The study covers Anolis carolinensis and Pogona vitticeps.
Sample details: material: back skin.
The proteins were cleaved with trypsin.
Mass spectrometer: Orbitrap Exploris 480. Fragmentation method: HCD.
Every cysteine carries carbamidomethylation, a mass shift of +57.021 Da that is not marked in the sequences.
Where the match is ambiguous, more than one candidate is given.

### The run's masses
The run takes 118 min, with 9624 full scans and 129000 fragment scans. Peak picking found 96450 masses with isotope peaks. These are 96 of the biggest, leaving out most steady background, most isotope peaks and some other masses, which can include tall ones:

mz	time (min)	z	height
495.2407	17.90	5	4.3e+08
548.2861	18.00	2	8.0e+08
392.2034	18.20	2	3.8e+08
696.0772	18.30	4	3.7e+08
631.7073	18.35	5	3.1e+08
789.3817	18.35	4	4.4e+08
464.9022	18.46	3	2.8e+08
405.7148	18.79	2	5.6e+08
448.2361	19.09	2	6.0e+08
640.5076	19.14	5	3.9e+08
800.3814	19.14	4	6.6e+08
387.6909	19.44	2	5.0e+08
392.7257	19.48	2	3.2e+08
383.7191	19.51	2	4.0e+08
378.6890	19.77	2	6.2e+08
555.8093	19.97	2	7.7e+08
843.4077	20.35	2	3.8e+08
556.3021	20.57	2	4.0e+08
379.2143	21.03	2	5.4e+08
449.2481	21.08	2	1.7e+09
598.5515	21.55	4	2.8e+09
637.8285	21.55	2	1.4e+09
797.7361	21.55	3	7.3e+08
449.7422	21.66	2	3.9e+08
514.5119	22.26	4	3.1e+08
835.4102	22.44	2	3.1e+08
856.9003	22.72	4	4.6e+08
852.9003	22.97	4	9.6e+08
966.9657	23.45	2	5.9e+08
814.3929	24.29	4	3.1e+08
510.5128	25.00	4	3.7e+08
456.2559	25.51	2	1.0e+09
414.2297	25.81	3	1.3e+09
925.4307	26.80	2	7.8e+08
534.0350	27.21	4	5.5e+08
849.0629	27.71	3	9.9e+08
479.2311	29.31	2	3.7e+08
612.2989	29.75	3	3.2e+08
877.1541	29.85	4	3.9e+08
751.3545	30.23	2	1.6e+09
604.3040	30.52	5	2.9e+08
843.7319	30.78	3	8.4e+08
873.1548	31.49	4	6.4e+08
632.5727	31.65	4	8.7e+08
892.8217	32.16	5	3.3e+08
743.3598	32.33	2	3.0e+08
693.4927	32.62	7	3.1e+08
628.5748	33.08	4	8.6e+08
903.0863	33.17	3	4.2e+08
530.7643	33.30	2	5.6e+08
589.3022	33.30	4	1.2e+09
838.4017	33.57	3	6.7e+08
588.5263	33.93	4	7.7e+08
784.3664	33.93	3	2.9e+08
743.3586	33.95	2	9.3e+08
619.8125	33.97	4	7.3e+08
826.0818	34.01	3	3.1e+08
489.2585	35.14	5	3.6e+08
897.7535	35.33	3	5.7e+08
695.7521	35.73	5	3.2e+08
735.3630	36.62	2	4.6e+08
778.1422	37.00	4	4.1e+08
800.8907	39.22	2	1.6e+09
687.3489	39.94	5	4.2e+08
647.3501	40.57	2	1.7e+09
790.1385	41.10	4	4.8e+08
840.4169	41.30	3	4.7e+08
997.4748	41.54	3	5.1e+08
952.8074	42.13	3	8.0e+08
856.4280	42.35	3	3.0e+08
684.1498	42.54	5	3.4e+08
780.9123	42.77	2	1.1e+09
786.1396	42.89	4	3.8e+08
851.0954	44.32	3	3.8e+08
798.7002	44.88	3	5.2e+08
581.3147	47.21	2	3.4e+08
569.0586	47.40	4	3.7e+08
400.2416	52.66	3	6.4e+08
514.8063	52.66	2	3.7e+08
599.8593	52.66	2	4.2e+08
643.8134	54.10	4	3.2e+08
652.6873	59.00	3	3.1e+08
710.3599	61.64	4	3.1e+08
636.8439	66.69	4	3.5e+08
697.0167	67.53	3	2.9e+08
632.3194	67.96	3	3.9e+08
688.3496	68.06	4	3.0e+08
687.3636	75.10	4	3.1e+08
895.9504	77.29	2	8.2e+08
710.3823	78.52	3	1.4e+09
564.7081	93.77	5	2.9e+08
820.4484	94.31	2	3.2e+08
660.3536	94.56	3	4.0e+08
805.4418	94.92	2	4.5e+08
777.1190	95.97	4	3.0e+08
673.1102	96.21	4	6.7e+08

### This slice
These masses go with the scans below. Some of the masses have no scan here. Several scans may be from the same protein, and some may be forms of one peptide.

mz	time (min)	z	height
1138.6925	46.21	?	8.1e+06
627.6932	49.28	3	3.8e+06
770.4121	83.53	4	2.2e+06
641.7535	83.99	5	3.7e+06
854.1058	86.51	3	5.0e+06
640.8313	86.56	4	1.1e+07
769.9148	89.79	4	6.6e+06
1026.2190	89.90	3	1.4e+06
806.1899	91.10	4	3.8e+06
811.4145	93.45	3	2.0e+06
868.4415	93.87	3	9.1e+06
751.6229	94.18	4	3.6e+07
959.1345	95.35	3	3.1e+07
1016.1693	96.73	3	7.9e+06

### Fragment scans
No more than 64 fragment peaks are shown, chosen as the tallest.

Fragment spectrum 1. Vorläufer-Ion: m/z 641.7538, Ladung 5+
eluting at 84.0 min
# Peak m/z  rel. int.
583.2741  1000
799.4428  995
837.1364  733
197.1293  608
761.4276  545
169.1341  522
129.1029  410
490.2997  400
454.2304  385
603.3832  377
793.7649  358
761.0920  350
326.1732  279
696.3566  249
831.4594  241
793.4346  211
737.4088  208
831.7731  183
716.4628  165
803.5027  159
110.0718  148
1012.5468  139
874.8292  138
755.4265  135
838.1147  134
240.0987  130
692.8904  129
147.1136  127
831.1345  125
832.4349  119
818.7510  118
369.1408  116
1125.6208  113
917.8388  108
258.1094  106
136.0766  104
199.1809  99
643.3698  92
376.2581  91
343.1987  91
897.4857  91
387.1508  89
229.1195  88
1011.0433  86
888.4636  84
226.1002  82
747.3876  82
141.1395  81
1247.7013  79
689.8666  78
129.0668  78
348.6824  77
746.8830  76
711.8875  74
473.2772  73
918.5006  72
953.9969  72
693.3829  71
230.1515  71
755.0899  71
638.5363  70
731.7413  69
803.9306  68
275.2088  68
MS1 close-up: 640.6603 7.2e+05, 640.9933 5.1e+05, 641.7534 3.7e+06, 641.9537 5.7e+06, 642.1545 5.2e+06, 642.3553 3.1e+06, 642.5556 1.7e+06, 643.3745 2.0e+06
Possible peptides:
#1 [Delta:H(2)C(2)]-VAEQELLDASERVQLLHTQNTSLINTKK, probability 90%
Protein: Myosin-4-like (LOC110075058, A0ABM5FMB9)
Fragment assignments: [(110.0718, "imm. H"), (129.1029, "y1-H2O"), (147.1136, "y1"), (169.1341, "a2"), (197.1293, "b2"), (229.1195, "int(LD)"), (230.1515, "int(TK)"), (240.0987, "int(EQ-H2O)"), (258.1094, "int(EQ)"), (275.2088, "y2"), (326.1732, "b3"), (369.1408, "int(EQE-H2O)"), (376.2581, "y3"), (387.1508, "int(EQE)"), (454.2304, "b4"), (473.2772, "y4-NH3"), (490.2997, "y4"), (583.2741, "b5"), (603.3832, "y5"), (692.8904, "y12++"), (696.3566, "b6"), (716.4628, "y6"), (737.4088, "y19+++"), (761.0920, "y20+++"), (761.4276, "y20+++ 13C"), (799.4428, "y21+++"), (803.5027, "y7"), (837.1364, "y22+++"), (874.8292, "y23+++"), (917.8388, "y24+++"), (1247.7013, "y11")]

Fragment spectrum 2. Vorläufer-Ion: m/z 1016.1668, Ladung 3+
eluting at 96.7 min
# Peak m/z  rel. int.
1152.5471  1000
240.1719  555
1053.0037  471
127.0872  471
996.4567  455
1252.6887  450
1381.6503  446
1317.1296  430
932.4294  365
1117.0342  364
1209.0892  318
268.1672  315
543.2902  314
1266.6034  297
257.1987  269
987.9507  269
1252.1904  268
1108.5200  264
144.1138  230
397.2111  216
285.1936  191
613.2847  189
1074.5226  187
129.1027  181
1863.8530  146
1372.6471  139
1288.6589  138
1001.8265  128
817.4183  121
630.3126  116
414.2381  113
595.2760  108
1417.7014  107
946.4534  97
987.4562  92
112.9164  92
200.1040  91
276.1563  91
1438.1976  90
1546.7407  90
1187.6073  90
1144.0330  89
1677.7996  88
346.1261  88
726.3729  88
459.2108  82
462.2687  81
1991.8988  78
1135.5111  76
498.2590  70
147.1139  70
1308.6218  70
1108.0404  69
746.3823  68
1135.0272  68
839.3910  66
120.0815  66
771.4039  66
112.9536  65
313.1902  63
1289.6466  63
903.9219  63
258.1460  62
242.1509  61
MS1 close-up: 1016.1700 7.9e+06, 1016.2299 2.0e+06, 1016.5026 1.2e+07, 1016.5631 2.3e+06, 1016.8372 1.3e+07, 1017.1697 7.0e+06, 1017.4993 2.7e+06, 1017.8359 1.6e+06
Possible peptides:
#1 K[Carbamyl]LETDIAQIQGEMEETIQEARNAEEK, probability 90%
Protein: Myosin-4-like (LOC110075058, A0ABM5FMB9)
Fragment assignments: [(129.1027, "y1-H2O"), (144.1138, "a1"), (147.1139, "y1"), (200.1040, "int(AQ)"), (242.1509, "int(QI)"), (257.1987, "a2"), (258.1460, "b4++"), (268.1672, "b2-NH3"), (276.1563, "y2"), (285.1936, "b2"), (313.1902, "int(IAQ)"), (346.1261, "int(ETD)"), (397.2111, "b3-NH3"), (414.2381, "b3"), (459.2108, "y4-NH3"), (498.2590, "b4-NH3"), (613.2847, "b5-NH3"), (630.3126, "b5"), (726.3729, "b6-NH3"), (746.3823, "y6"), (817.4183, "y7"), (839.3910, "y14++"), (903.9219, "y15++"), (932.4294, "y16++"), (946.4534, "y8"), (987.4562, "y17-H2O++"), (987.9507, "y17-NH3++"), (996.4567, "y17++"), (1053.0037, "y18++"), (1074.5226, "y9"), (1108.5200, "y19-NH3++"), (1117.0342, "y19++"), (1144.0330, "y20-NH3++"), (1152.5471, "y20++"), (1187.6073, "y10"), (1209.0892, "y21++"), (1266.6034, "y22++"), (1288.6589, "y11"), (1308.6218, "y23-NH3++"), (1317.1296, "y23++"), (1372.6471, "y24-H2O++"), (1381.6503, "y24++"), (1417.7014, "y12"), (1438.1976, "y25++"), (1546.7407, "y13"), (1677.7996, "y14"), (1863.8530, "y16"), (1991.8988, "y17")]

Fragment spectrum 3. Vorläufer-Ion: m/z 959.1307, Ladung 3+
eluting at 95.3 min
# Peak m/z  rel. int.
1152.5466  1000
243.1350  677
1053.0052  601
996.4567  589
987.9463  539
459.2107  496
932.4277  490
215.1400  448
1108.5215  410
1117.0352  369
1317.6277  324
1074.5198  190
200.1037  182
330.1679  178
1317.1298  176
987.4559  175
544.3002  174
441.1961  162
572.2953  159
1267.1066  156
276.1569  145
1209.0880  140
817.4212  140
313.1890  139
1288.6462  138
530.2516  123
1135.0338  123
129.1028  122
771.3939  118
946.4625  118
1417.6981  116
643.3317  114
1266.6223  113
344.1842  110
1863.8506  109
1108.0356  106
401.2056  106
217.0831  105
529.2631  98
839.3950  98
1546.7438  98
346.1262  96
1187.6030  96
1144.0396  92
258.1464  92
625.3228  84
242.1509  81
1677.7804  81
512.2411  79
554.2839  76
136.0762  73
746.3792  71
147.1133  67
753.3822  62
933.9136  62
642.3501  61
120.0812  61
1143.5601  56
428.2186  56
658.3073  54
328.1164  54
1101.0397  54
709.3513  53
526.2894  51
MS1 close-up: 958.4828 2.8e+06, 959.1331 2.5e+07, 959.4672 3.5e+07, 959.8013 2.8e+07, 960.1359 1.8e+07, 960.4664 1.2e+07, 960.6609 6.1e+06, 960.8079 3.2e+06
Against scan 2, the neutral mass is about 171.11 Da lighter. Recurring here: that scan's y16, y16++, y17++, y18++, y19++, y20++, y21++ and y23++. Shifted by that mass: scan 2's b3 to 243.1350 (b2 here), b5 to 459.2107 (b4 here).
Possible peptides:
#1 LETDIAQIQGEMEETIQEARNAEEK, probability 99%
Protein: Myosin-4-like (LOC110075058, A0ABM5FMB9)
Fragment assignments: [(129.1028, "y1-H2O"), (147.1133, "y1"), (200.1037, "int(AQ)"), (215.1400, "a2"), (217.0831, "int(TD)"), (242.1509, "int(QI)"), (243.1350, "b2"), (258.1464, "y2-H2O"), (276.1569, "y2"), (313.1890, "int(IAQ)"), (328.1164, "int(ETD-H2O)"), (330.1679, "int(TDI)"), (344.1842, "b3"), (346.1262, "int(ETD)"), (401.2056, "int(TDIA)"), (428.2186, "int(DIAQ)"), (441.1961, "b4-H2O"), (459.2107, "b4"), (544.3002, "a5"), (554.2839, "b5-H2O"), (572.2953, "b5"), (625.3228, "b6-H2O"), (643.3317, "b6"), (709.3513, "y12++"), (746.3792, "y6"), (753.3822, "b7-H2O"), (771.3939, "b7"), (817.4212, "y7"), (839.3950, "y14++"), (932.4277, "y16++"), (946.4625, "y8"), (987.4559, "y17-H2O++"), (987.9463, "y17-NH3++"), (996.4567, "y17++"), (1053.0052, "y18++"), (1074.5198, "y9"), (1108.5215, "y19-NH3++"), (1117.0352, "y19++"), (1135.0338, "b20-NH3++"), (1143.5601, "b20++"), (1144.0396, "y20-NH3++"), (1152.5466, "y20++"), (1187.6030, "y10"), (1209.0880, "y21++"), (1288.6462, "y11"), (1317.1298, "y23++"), (1317.6277, "y23++ 13C"), (1417.6981, "y12"), (1546.7438, "y13"), (1677.7804, "y14"), (1863.8506, "y16")]

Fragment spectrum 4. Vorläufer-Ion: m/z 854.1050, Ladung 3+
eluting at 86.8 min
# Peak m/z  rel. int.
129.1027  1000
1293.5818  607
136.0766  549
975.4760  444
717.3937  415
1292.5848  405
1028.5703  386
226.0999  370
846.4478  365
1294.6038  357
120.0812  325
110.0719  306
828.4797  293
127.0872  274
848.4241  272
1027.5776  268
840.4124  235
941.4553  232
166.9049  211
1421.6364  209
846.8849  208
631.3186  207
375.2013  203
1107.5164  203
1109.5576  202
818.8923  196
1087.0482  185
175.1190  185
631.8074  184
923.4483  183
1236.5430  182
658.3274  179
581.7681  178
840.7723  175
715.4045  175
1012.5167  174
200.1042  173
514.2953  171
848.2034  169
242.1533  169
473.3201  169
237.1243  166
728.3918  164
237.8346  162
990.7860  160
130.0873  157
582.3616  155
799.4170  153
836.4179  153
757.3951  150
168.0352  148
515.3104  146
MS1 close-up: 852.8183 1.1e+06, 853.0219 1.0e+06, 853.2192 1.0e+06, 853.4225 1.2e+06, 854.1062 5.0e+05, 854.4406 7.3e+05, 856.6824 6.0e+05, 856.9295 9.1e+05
Possible peptides:
#1 KKLETDIAQIQGEMEETIQEAR, probability 90%
Protein: Myosin-4-like (LOC110075058, A0ABM5FMB9)
Fragment assignments: [(129.1027, "b2++"), (175.1190, "y1"), (375.2013, "y3"), (514.2953, "b9++"), (582.3616, "b5-H2O"), (715.4045, "b6"), (717.3937, "y6"), (828.4797, "b7"), (846.4478, "y7"), (848.4241, "p-NH3+++"), (923.4483, "y16++"), (975.4760, "y8"), (1027.5776, "b9"), (1292.5848, "y11"), (1293.5818, "y11 13C")]

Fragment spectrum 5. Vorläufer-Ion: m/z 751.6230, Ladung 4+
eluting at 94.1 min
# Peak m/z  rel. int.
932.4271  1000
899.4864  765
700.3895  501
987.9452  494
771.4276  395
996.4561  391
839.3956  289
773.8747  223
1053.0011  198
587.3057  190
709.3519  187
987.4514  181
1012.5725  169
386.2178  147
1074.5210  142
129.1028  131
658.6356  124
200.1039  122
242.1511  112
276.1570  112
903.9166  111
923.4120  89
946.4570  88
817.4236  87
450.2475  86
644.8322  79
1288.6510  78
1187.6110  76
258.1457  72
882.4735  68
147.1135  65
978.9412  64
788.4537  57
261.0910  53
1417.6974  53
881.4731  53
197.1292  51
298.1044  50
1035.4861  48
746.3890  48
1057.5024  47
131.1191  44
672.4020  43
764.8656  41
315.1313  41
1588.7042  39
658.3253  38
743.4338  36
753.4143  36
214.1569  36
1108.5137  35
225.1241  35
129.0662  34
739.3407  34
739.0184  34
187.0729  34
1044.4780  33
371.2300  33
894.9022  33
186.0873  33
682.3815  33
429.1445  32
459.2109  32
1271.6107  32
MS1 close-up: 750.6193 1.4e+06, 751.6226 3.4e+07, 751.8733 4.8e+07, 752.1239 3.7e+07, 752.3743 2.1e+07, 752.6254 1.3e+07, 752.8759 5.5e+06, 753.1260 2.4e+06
Against scan 2, the neutral mass is about 43.02 Da lighter. Recurring here: scan 2's y10, y11, y12, y14++, y15++, y16++, y17++ and y18++. Shifted by that mass: that scan's b3 to 371.2300, b5 to 587.3057.
Possible peptides:
#1 KLETDIAQIQGEMEETIQEARNAEEK, probability 99%
Protein: Myosin-4-like (LOC110075058, A0ABM5FMB9)
Fragment assignments: [(129.1028, "y1-H2O"), (147.1135, "y1"), (186.0873, "int(QG)"), (187.0729, "int(GE)"), (200.1039, "int(AQ)"), (214.1569, "int(QI-CO)"), (242.1511, "int(QI)"), (258.1457, "y2-H2O"), (261.0910, "int(EM)"), (276.1570, "y2"), (315.1313, "int(QGE)"), (371.2300, "b3"), (386.2178, "b7++"), (450.2475, "b8++"), (459.2109, "y4-NH3"), (587.3057, "b5"), (644.8322, "y11++"), (682.3815, "b6-H2O"), (700.3895, "b6"), (709.3519, "y12++"), (743.4338, "a7"), (746.3890, "y6"), (753.4143, "b7-H2O"), (764.8656, "y13-H2O++"), (771.4276, "b7"), (773.8747, "y13++"), (817.4236, "y7"), (839.3956, "y14++"), (881.4731, "b8-H2O"), (899.4864, "b8"), (903.9166, "y15++"), (932.4271, "y16++"), (946.4570, "y8"), (987.4514, "y17-H2O++"), (987.9452, "y17-NH3++"), (996.4561, "y17++"), (1012.5725, "b9"), (1044.4780, "y18-NH3++"), (1053.0011, "y18++"), (1057.5024, "y9-NH3"), (1074.5210, "y9"), (1108.5137, "y19-NH3++"), (1187.6110, "y10"), (1288.6510, "y11"), (1417.6974, "y12")]

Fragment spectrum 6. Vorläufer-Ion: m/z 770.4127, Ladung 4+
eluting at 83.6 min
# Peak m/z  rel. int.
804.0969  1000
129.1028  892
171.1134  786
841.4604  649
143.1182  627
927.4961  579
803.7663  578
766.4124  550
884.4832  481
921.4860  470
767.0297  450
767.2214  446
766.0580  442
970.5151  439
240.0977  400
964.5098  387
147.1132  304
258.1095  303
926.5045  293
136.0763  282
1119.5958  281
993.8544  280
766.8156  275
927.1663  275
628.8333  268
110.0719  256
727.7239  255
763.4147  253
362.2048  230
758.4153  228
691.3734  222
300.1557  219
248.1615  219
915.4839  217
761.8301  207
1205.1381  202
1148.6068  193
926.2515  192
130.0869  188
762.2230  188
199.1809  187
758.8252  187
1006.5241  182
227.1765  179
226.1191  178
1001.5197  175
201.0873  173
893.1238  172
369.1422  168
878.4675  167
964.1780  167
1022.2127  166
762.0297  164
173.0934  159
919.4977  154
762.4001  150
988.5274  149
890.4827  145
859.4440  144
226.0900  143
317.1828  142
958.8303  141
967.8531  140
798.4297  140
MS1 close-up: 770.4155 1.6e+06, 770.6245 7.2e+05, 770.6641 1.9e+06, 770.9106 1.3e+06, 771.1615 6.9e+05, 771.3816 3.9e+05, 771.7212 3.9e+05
Possible peptides:
#1 VAEQELLDAS[Formyl]ERVQLLHTQNTSLINTK, probability 75%
Protein: Myosin-4-like (LOC110075058, A0ABM5FMB9), if the peptide is right
Fragment assignments: [(110.0719, "imm. H"), (129.1028, "y1-H2O"), (130.0869, "y1-NH3"), (143.1182, "a2"), (147.1132, "y1"), (171.1134, "b2"), (173.0934, "y3-NH3++"), (199.1809, "int(LL-CO)"), (201.0873, "int(AE)"), (227.1765, "int(LL)"), (240.0977, "int(EQ-H2O)"), (248.1615, "y2"), (258.1095, "int(EQ)"), (300.1557, "b3"), (362.2048, "y3"), (628.8333, "y11++"), (727.7239, "y19+++"), (766.0580, "y20+++"), (766.4124, "b7-NH3"), (803.7663, "y21+++"), (804.0969, "y21+++ 13C"), (841.4604, "y22+++"), (884.4832, "y23+++"), (890.4827, "y8"), (927.1663, "y24+++"), (927.4961, "y24+++ 13C"), (993.8544, "y26+++"), (1001.5197, "y9-NH3"), (1119.5958, "y10"), (1148.6068, "y20++"), (1205.1381, "y21++")]

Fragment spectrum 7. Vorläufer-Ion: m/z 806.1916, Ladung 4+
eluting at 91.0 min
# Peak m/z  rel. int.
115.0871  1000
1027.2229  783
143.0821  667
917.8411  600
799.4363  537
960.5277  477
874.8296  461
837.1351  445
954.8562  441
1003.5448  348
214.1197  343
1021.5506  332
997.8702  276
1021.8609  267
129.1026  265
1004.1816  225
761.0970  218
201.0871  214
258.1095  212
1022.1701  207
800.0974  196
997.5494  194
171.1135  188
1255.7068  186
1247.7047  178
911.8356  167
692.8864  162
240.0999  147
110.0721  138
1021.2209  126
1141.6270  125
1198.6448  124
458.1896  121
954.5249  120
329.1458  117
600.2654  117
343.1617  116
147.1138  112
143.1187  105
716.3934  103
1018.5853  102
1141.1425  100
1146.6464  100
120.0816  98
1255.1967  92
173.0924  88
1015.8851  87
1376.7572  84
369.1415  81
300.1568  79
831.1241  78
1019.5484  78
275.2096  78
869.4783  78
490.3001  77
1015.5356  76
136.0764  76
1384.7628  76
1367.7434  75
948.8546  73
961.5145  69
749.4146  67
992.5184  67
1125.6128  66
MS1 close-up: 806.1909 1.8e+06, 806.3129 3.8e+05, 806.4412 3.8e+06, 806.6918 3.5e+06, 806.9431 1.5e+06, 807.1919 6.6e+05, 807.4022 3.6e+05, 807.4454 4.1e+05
Against scan 1, the neutral mass is about 17.00 Da heavier. The peaks in common include that scan's y4, y11, y12++, y20+++, y21+++, y22+++, y23+++ and y24+++. Shifted by that mass: scan 1's b5 to 600.2654.
Possible peptides:
#1 [Carbamyl]-VAEQELLDASERVQLLHTQNTSLINTKK, probability 60%
Protein: Myosin-4-like (LOC110075058, A0ABM5FMB9), if the peptide is right
Fragment assignments: [(110.0721, "imm. H"), (115.0871, "a1"), (129.1026, "y1-H2O"), (143.0821, "b1"), (147.1138, "y1"), (173.0924, "int(AE-CO)"), (201.0871, "int(AE)"), (214.1197, "b2"), (240.0999, "int(EQ-H2O)"), (258.1095, "int(EQ)"), (275.2096, "y2"), (300.1568, "int(LDA)"), (329.1458, "int(AEQ)"), (343.1617, "b3"), (458.1896, "int(AEQE)"), (490.3001, "y4"), (600.2654, "b5"), (692.8864, "y12++"), (761.0970, "y20+++"), (799.4363, "y21+++"), (837.1351, "y22+++"), (874.8296, "y23+++"), (917.8411, "y24+++"), (960.5277, "y25+++"), (1003.5448, "y26+++"), (1018.5853, "y9"), (1027.2229, "y27+++"), (1141.1425, "y20++"), (1146.6464, "y10"), (1198.6448, "y21++"), (1247.7047, "y11"), (1255.1967, "y22++"), (1255.7068, "y22++ 13C"), (1367.7434, "y12-NH3"), (1384.7628, "y12")]

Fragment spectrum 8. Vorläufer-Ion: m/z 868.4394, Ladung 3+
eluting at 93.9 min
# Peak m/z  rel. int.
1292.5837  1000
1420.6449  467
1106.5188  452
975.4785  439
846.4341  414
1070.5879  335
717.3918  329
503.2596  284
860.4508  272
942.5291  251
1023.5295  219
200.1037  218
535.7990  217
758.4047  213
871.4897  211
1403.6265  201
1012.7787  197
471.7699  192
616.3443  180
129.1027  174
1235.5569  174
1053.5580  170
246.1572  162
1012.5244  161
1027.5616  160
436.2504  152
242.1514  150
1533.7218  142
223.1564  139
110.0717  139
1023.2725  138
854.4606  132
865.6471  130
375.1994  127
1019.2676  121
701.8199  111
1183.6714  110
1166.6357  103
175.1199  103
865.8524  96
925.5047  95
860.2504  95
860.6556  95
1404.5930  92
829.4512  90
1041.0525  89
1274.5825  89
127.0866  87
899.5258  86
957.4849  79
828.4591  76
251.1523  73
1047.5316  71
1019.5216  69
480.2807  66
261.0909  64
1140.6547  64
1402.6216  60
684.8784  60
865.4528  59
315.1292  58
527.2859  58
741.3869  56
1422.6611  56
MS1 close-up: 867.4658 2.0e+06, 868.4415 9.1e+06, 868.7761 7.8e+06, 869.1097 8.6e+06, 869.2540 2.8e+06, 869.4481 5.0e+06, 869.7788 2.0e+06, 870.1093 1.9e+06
Compared with scan 4, the neutral mass is about 43.00 Da heavier. Shared peaks include scan 4's y1, y3, y6, y7, y8 and y11. Moved by the same mass, divided by the ion's charge: that scan's b6 to 758.4047, b7 to 871.4897, b9 to 1070.5879, b9++ to 535.7990.
Possible peptides:
#1 KK[Carbamyl]LETDIAQIQGEMEETIQEAR, probability 85%
Protein: Myosin-4-like (LOC110075058, A0ABM5FMB9)
Fragment assignments: [(175.1199, "y1"), (200.1037, "int(AQ)"), (242.1514, "int(QI)"), (246.1572, "y2"), (261.0909, "int(EM)"), (315.1292, "int(QGE)"), (375.1994, "y3"), (436.2504, "b7++"), (471.7699, "b8++"), (503.2596, "y4"), (527.2859, "b9-NH3++"), (535.7990, "b9++"), (616.3443, "y5"), (684.8784, "b12++"), (701.8199, "y12-H2O++"), (717.3918, "y6"), (741.3869, "b6-NH3"), (758.4047, "b6"), (846.4341, "y7"), (854.4606, "b7-NH3"), (871.4897, "b7"), (925.5047, "b8-NH3"), (942.5291, "b8"), (975.4785, "y8"), (1053.5580, "b9-NH3"), (1070.5879, "b9"), (1106.5188, "y9"), (1166.6357, "b10-NH3"), (1183.6714, "b10"), (1235.5569, "y10"), (1274.5825, "y11-H2O"), (1292.5837, "y11"), (1402.6216, "y12-H2O"), (1403.6265, "y12-NH3"), (1420.6449, "y12"), (1533.7218, "y13")]

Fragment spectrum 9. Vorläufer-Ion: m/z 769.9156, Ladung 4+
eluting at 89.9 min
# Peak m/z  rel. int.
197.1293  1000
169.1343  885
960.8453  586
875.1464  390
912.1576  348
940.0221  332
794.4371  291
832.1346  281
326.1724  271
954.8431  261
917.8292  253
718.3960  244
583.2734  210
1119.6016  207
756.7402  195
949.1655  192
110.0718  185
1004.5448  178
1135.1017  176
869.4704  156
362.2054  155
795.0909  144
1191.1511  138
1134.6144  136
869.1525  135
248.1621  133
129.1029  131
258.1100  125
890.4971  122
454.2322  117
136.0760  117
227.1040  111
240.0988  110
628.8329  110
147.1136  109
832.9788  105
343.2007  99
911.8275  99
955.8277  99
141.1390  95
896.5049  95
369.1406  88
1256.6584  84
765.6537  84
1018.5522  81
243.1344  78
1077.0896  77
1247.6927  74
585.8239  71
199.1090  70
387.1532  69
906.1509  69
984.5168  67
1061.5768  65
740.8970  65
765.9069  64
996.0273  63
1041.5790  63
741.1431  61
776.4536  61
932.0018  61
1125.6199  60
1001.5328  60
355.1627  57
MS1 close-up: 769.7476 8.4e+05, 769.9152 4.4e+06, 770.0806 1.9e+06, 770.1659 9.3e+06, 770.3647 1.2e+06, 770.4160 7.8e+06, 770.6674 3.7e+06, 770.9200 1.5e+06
Against scan 1, this peptide measures about 128.10 Da lighter. The peaks in common include that scan's b2, b3, b4, b5 and y1. Shifted by that mass, divided by the ion's charge: that scan's y3 to 248.1621 (y2 here), y4 to 362.2054 (y3 here), y11 to 1119.6016 (y10 here), y12++ to 628.8329 (y11++ here), y20+++ to 718.3960 (y19+++ here).
Possible peptides:
#1 [Delta:H(2)C(2)]-VAEQELLDASERVQLLHTQNTSLINTK, probability 85%
Protein: Myosin-4-like (LOC110075058, A0ABM5FMB9)
Fragment assignments: [(110.0718, "imm. H"), (129.1029, "y1-H2O"), (147.1136, "y1"), (169.1343, "a2"), (197.1293, "b2"), (240.0988, "int(EQ-H2O)"), (243.1344, "int(EL)"), (248.1621, "y2"), (258.1100, "int(EQ)"), (326.1724, "b3"), (362.2054, "y3"), (369.1406, "int(EQE-H2O)"), (387.1532, "int(EQE)"), (454.2322, "b4"), (583.2734, "b5"), (628.8329, "y11++"), (718.3960, "y19+++"), (756.7402, "y20+++"), (765.6537, "p-NH3++++"), (765.9069, "p-NH3++++ 13C"), (776.4536, "y7"), (794.4371, "y21+++"), (832.1346, "y22+++"), (875.1464, "y23+++"), (890.4971, "y8"), (917.8292, "y24+++"), (960.8453, "y25+++"), (984.5168, "y26+++"), (1001.5328, "y9-NH3"), (1018.5522, "y9"), (1041.5790, "y18++"), (1077.0896, "y19++"), (1119.6016, "y10"), (1134.6144, "y20++"), (1191.1511, "y21++"), (1247.6927, "y22++"), (1256.6584, "y11")]

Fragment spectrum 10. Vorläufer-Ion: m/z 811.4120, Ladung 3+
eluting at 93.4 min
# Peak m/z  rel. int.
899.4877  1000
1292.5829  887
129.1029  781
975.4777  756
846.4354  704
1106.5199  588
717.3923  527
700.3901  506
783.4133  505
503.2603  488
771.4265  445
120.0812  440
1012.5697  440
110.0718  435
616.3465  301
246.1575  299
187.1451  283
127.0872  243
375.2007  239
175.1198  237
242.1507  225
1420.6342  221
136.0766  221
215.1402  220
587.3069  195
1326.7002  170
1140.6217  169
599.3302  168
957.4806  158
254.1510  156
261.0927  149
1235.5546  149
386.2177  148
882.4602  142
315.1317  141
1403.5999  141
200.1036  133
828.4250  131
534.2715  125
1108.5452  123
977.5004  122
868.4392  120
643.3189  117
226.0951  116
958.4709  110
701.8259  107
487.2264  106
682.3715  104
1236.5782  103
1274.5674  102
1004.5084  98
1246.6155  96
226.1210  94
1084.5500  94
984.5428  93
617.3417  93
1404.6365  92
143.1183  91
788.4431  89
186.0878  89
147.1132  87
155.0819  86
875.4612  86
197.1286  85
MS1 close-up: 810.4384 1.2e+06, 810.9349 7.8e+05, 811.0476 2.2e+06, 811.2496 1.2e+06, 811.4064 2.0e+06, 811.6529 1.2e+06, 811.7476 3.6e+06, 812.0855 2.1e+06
Compared with scan 4, this peptide measures about 128.08 Da lighter. Shared peaks include that scan's y1, y3, y6, y7, y8 and y11. Shifted by that mass: scan 4's b7 to 700.3901 (b6 here), b9 to 899.4877 (b8 here).
Possible peptides:
#1 KLETDIAQIQGEMEETIQEAR, probability 99%
Protein: Myosin-4-like (LOC110075058, A0ABM5FMB9)
Fragment assignments: [(175.1198, "y1"), (186.0878, "int(QG)"), (187.1451, "int(TI-CO)"), (197.1286, "int(TI-H2O)"), (200.1036, "int(AQ)"), (215.1402, "int(TI)"), (242.1507, "int(QI)"), (246.1575, "y2"), (261.0927, "int(EM)"), (315.1317, "int(QGE)"), (375.2007, "y3"), (386.2177, "b7++"), (503.2603, "y4"), (587.3069, "b5"), (599.3302, "b11++"), (616.3465, "y5"), (700.3901, "b6"), (701.8259, "y12-H2O++"), (717.3923, "y6"), (771.4265, "b7"), (828.4250, "y7-H2O"), (846.4354, "y7"), (882.4602, "b8-NH3"), (899.4877, "b8"), (975.4777, "y8"), (1012.5697, "b9"), (1106.5199, "y9"), (1140.6217, "b10"), (1235.5546, "y10"), (1274.5674, "y11-H2O"), (1292.5829, "y11"), (1326.7002, "b12"), (1420.6342, "y12")]

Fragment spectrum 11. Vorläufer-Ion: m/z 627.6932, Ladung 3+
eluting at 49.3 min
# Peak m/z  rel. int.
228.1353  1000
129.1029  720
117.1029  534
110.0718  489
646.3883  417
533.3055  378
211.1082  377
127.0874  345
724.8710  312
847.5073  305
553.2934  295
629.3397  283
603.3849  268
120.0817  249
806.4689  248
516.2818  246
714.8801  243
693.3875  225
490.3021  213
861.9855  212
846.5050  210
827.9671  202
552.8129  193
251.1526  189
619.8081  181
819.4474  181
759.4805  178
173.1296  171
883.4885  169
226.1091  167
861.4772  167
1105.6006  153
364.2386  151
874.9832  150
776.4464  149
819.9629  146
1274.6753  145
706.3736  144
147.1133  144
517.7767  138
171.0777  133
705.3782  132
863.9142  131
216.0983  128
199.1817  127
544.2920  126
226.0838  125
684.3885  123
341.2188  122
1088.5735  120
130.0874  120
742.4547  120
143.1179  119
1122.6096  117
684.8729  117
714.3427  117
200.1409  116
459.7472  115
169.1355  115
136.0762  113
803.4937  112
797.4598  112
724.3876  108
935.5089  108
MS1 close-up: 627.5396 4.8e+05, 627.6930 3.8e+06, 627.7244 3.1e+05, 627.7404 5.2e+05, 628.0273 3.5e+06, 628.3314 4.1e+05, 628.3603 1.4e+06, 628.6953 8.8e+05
Possible peptides:
#1 VQLLHTQNTSLINTK[Carbamyl]K, probability 40%
Protein: Myosin-4-like (LOC110075058, A0ABM5FMB9), if the peptide is right
Fragment assignments: [(110.0718, "imm. H"), (129.1029, "y1-H2O"), (130.0874, "y1-NH3"), (147.1133, "y1"), (200.1409, "a2"), (211.1082, "b2-NH3"), (228.1353, "b2"), (341.2188, "b3"), (516.2818, "y4-NH3"), (533.3055, "y4"), (553.2934, "b10-NH3++"), (646.3883, "y5"), (705.3782, "y12-H2O++"), (742.4547, "y6-NH3"), (759.4805, "y6"), (846.5050, "y7")]

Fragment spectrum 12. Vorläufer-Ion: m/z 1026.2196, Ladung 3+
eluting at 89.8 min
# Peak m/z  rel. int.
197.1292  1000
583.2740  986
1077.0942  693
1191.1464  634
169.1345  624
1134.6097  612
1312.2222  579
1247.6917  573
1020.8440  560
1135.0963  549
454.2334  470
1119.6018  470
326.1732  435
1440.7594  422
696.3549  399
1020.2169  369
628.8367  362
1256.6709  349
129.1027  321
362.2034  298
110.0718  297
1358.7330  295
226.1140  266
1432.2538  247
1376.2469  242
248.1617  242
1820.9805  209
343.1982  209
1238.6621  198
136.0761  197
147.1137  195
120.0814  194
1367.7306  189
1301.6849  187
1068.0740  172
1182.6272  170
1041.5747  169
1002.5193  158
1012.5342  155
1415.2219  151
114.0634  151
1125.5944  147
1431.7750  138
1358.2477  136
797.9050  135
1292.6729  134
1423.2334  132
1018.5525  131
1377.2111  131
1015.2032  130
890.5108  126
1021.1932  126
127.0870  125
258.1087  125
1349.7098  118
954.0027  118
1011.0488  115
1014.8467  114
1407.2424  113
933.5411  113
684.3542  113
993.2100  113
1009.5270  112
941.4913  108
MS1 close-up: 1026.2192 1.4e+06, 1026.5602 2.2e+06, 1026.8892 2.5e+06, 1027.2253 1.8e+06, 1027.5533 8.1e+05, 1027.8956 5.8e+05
Same neutral mass as scan 9, at another charge and at about the same time. Recurring here: that scan's y10, y11, y11++, y18++, y19++, y20++, y21++ and y22++.
Possible peptides:
#1 [Delta:H(2)C(2)]-VAEQELLDASERVQLLHTQNTSLINTK, probability 85%
Protein: Myosin-4-like (LOC110075058, A0ABM5FMB9)
Fragment assignments: [(110.0718, "imm. H"), (129.1027, "y1-H2O"), (147.1137, "y1"), (169.1345, "a2"), (197.1292, "b2"), (248.1617, "y2"), (258.1087, "int(EQ)"), (326.1732, "b3"), (362.2034, "y3"), (454.2334, "b4"), (583.2740, "b5"), (628.8367, "y11++"), (684.3542, "b12++"), (696.3549, "b6"), (797.9050, "b14++"), (890.5108, "y8"), (933.5411, "y16++"), (1018.5525, "y9"), (1020.2169, "p-H2O+++"), (1041.5747, "y18++"), (1068.0740, "y19-H2O++"), (1077.0942, "y19++"), (1119.6018, "y10"), (1125.5944, "y20-H2O++"), (1134.6097, "y20++"), (1182.6272, "y21-NH3++"), (1191.1464, "y21++"), (1238.6621, "y11-H2O"), (1247.6917, "y22++"), (1256.6709, "y11"), (1292.6729, "b23-H2O++"), (1301.6849, "b23++"), (1312.2222, "y23++"), (1349.7098, "b24-NH3++"), (1358.2477, "b24++"), (1367.7306, "y24-NH3++"), (1376.2469, "y24++"), (1431.7750, "y25-H2O++"), (1432.2538, "y25-NH3++"), (1440.7594, "y25++"), (1820.9805, "b16")]

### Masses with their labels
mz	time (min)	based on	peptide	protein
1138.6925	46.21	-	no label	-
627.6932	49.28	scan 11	VQLLHTQNTSLINTK[Carbamyl]K (only a guess)	Myosin-4-like (A0ABM5FMB9), if the peptide is right
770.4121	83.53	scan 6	VAEQELLDAS[Formyl]ERVQLLHTQNTSLINTK (uncertain)	Myosin-4-like (A0ABM5FMB9), if the peptide is right
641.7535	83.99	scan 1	[Delta:H(2)C(2)]-VAEQELLDASERVQLLHTQNTSLINTKK	Myosin-4-like (A0ABM5FMB9)
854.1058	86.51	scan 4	KKLETDIAQIQGEMEETIQEAR	Myosin-4-like (A0ABM5FMB9)
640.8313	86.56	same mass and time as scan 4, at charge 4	KKLETDIAQIQGEMEETIQEAR	Myosin-4-like (A0ABM5FMB9)
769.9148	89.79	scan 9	[Delta:H(2)C(2)]-VAEQELLDASERVQLLHTQNTSLINTK	Myosin-4-like (A0ABM5FMB9)
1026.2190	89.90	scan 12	[Delta:H(2)C(2)]-VAEQELLDASERVQLLHTQNTSLINTK	Myosin-4-like (A0ABM5FMB9)
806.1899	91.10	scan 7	[Carbamyl]-VAEQELLDASERVQLLHTQNTSLINTKK (uncertain)	Myosin-4-like (A0ABM5FMB9), if the peptide is right
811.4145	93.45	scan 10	KLETDIAQIQGEMEETIQEAR	Myosin-4-like (A0ABM5FMB9)
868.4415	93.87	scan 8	KK[Carbamyl]LETDIAQIQGEMEETIQEAR	Myosin-4-like (A0ABM5FMB9)
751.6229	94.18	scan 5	KLETDIAQIQGEMEETIQEARNAEEK	Myosin-4-like (A0ABM5FMB9)
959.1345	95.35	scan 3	LETDIAQIQGEMEETIQEARNAEEK	Myosin-4-like (A0ABM5FMB9)
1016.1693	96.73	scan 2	K[Carbamyl]LETDIAQIQGEMEETIQEARNAEEK	Myosin-4-like (A0ABM5FMB9)

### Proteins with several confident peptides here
- Scans 1, 2, 3, 4, 5, 8, 9, 10 and 12: 6 peptides of Myosin-4-like (LOC110075058, A0ABM5FMB9). These scans cover residues 1702-1755 of its 1936 residues. Scans 6, 7 and 11 may belong here too.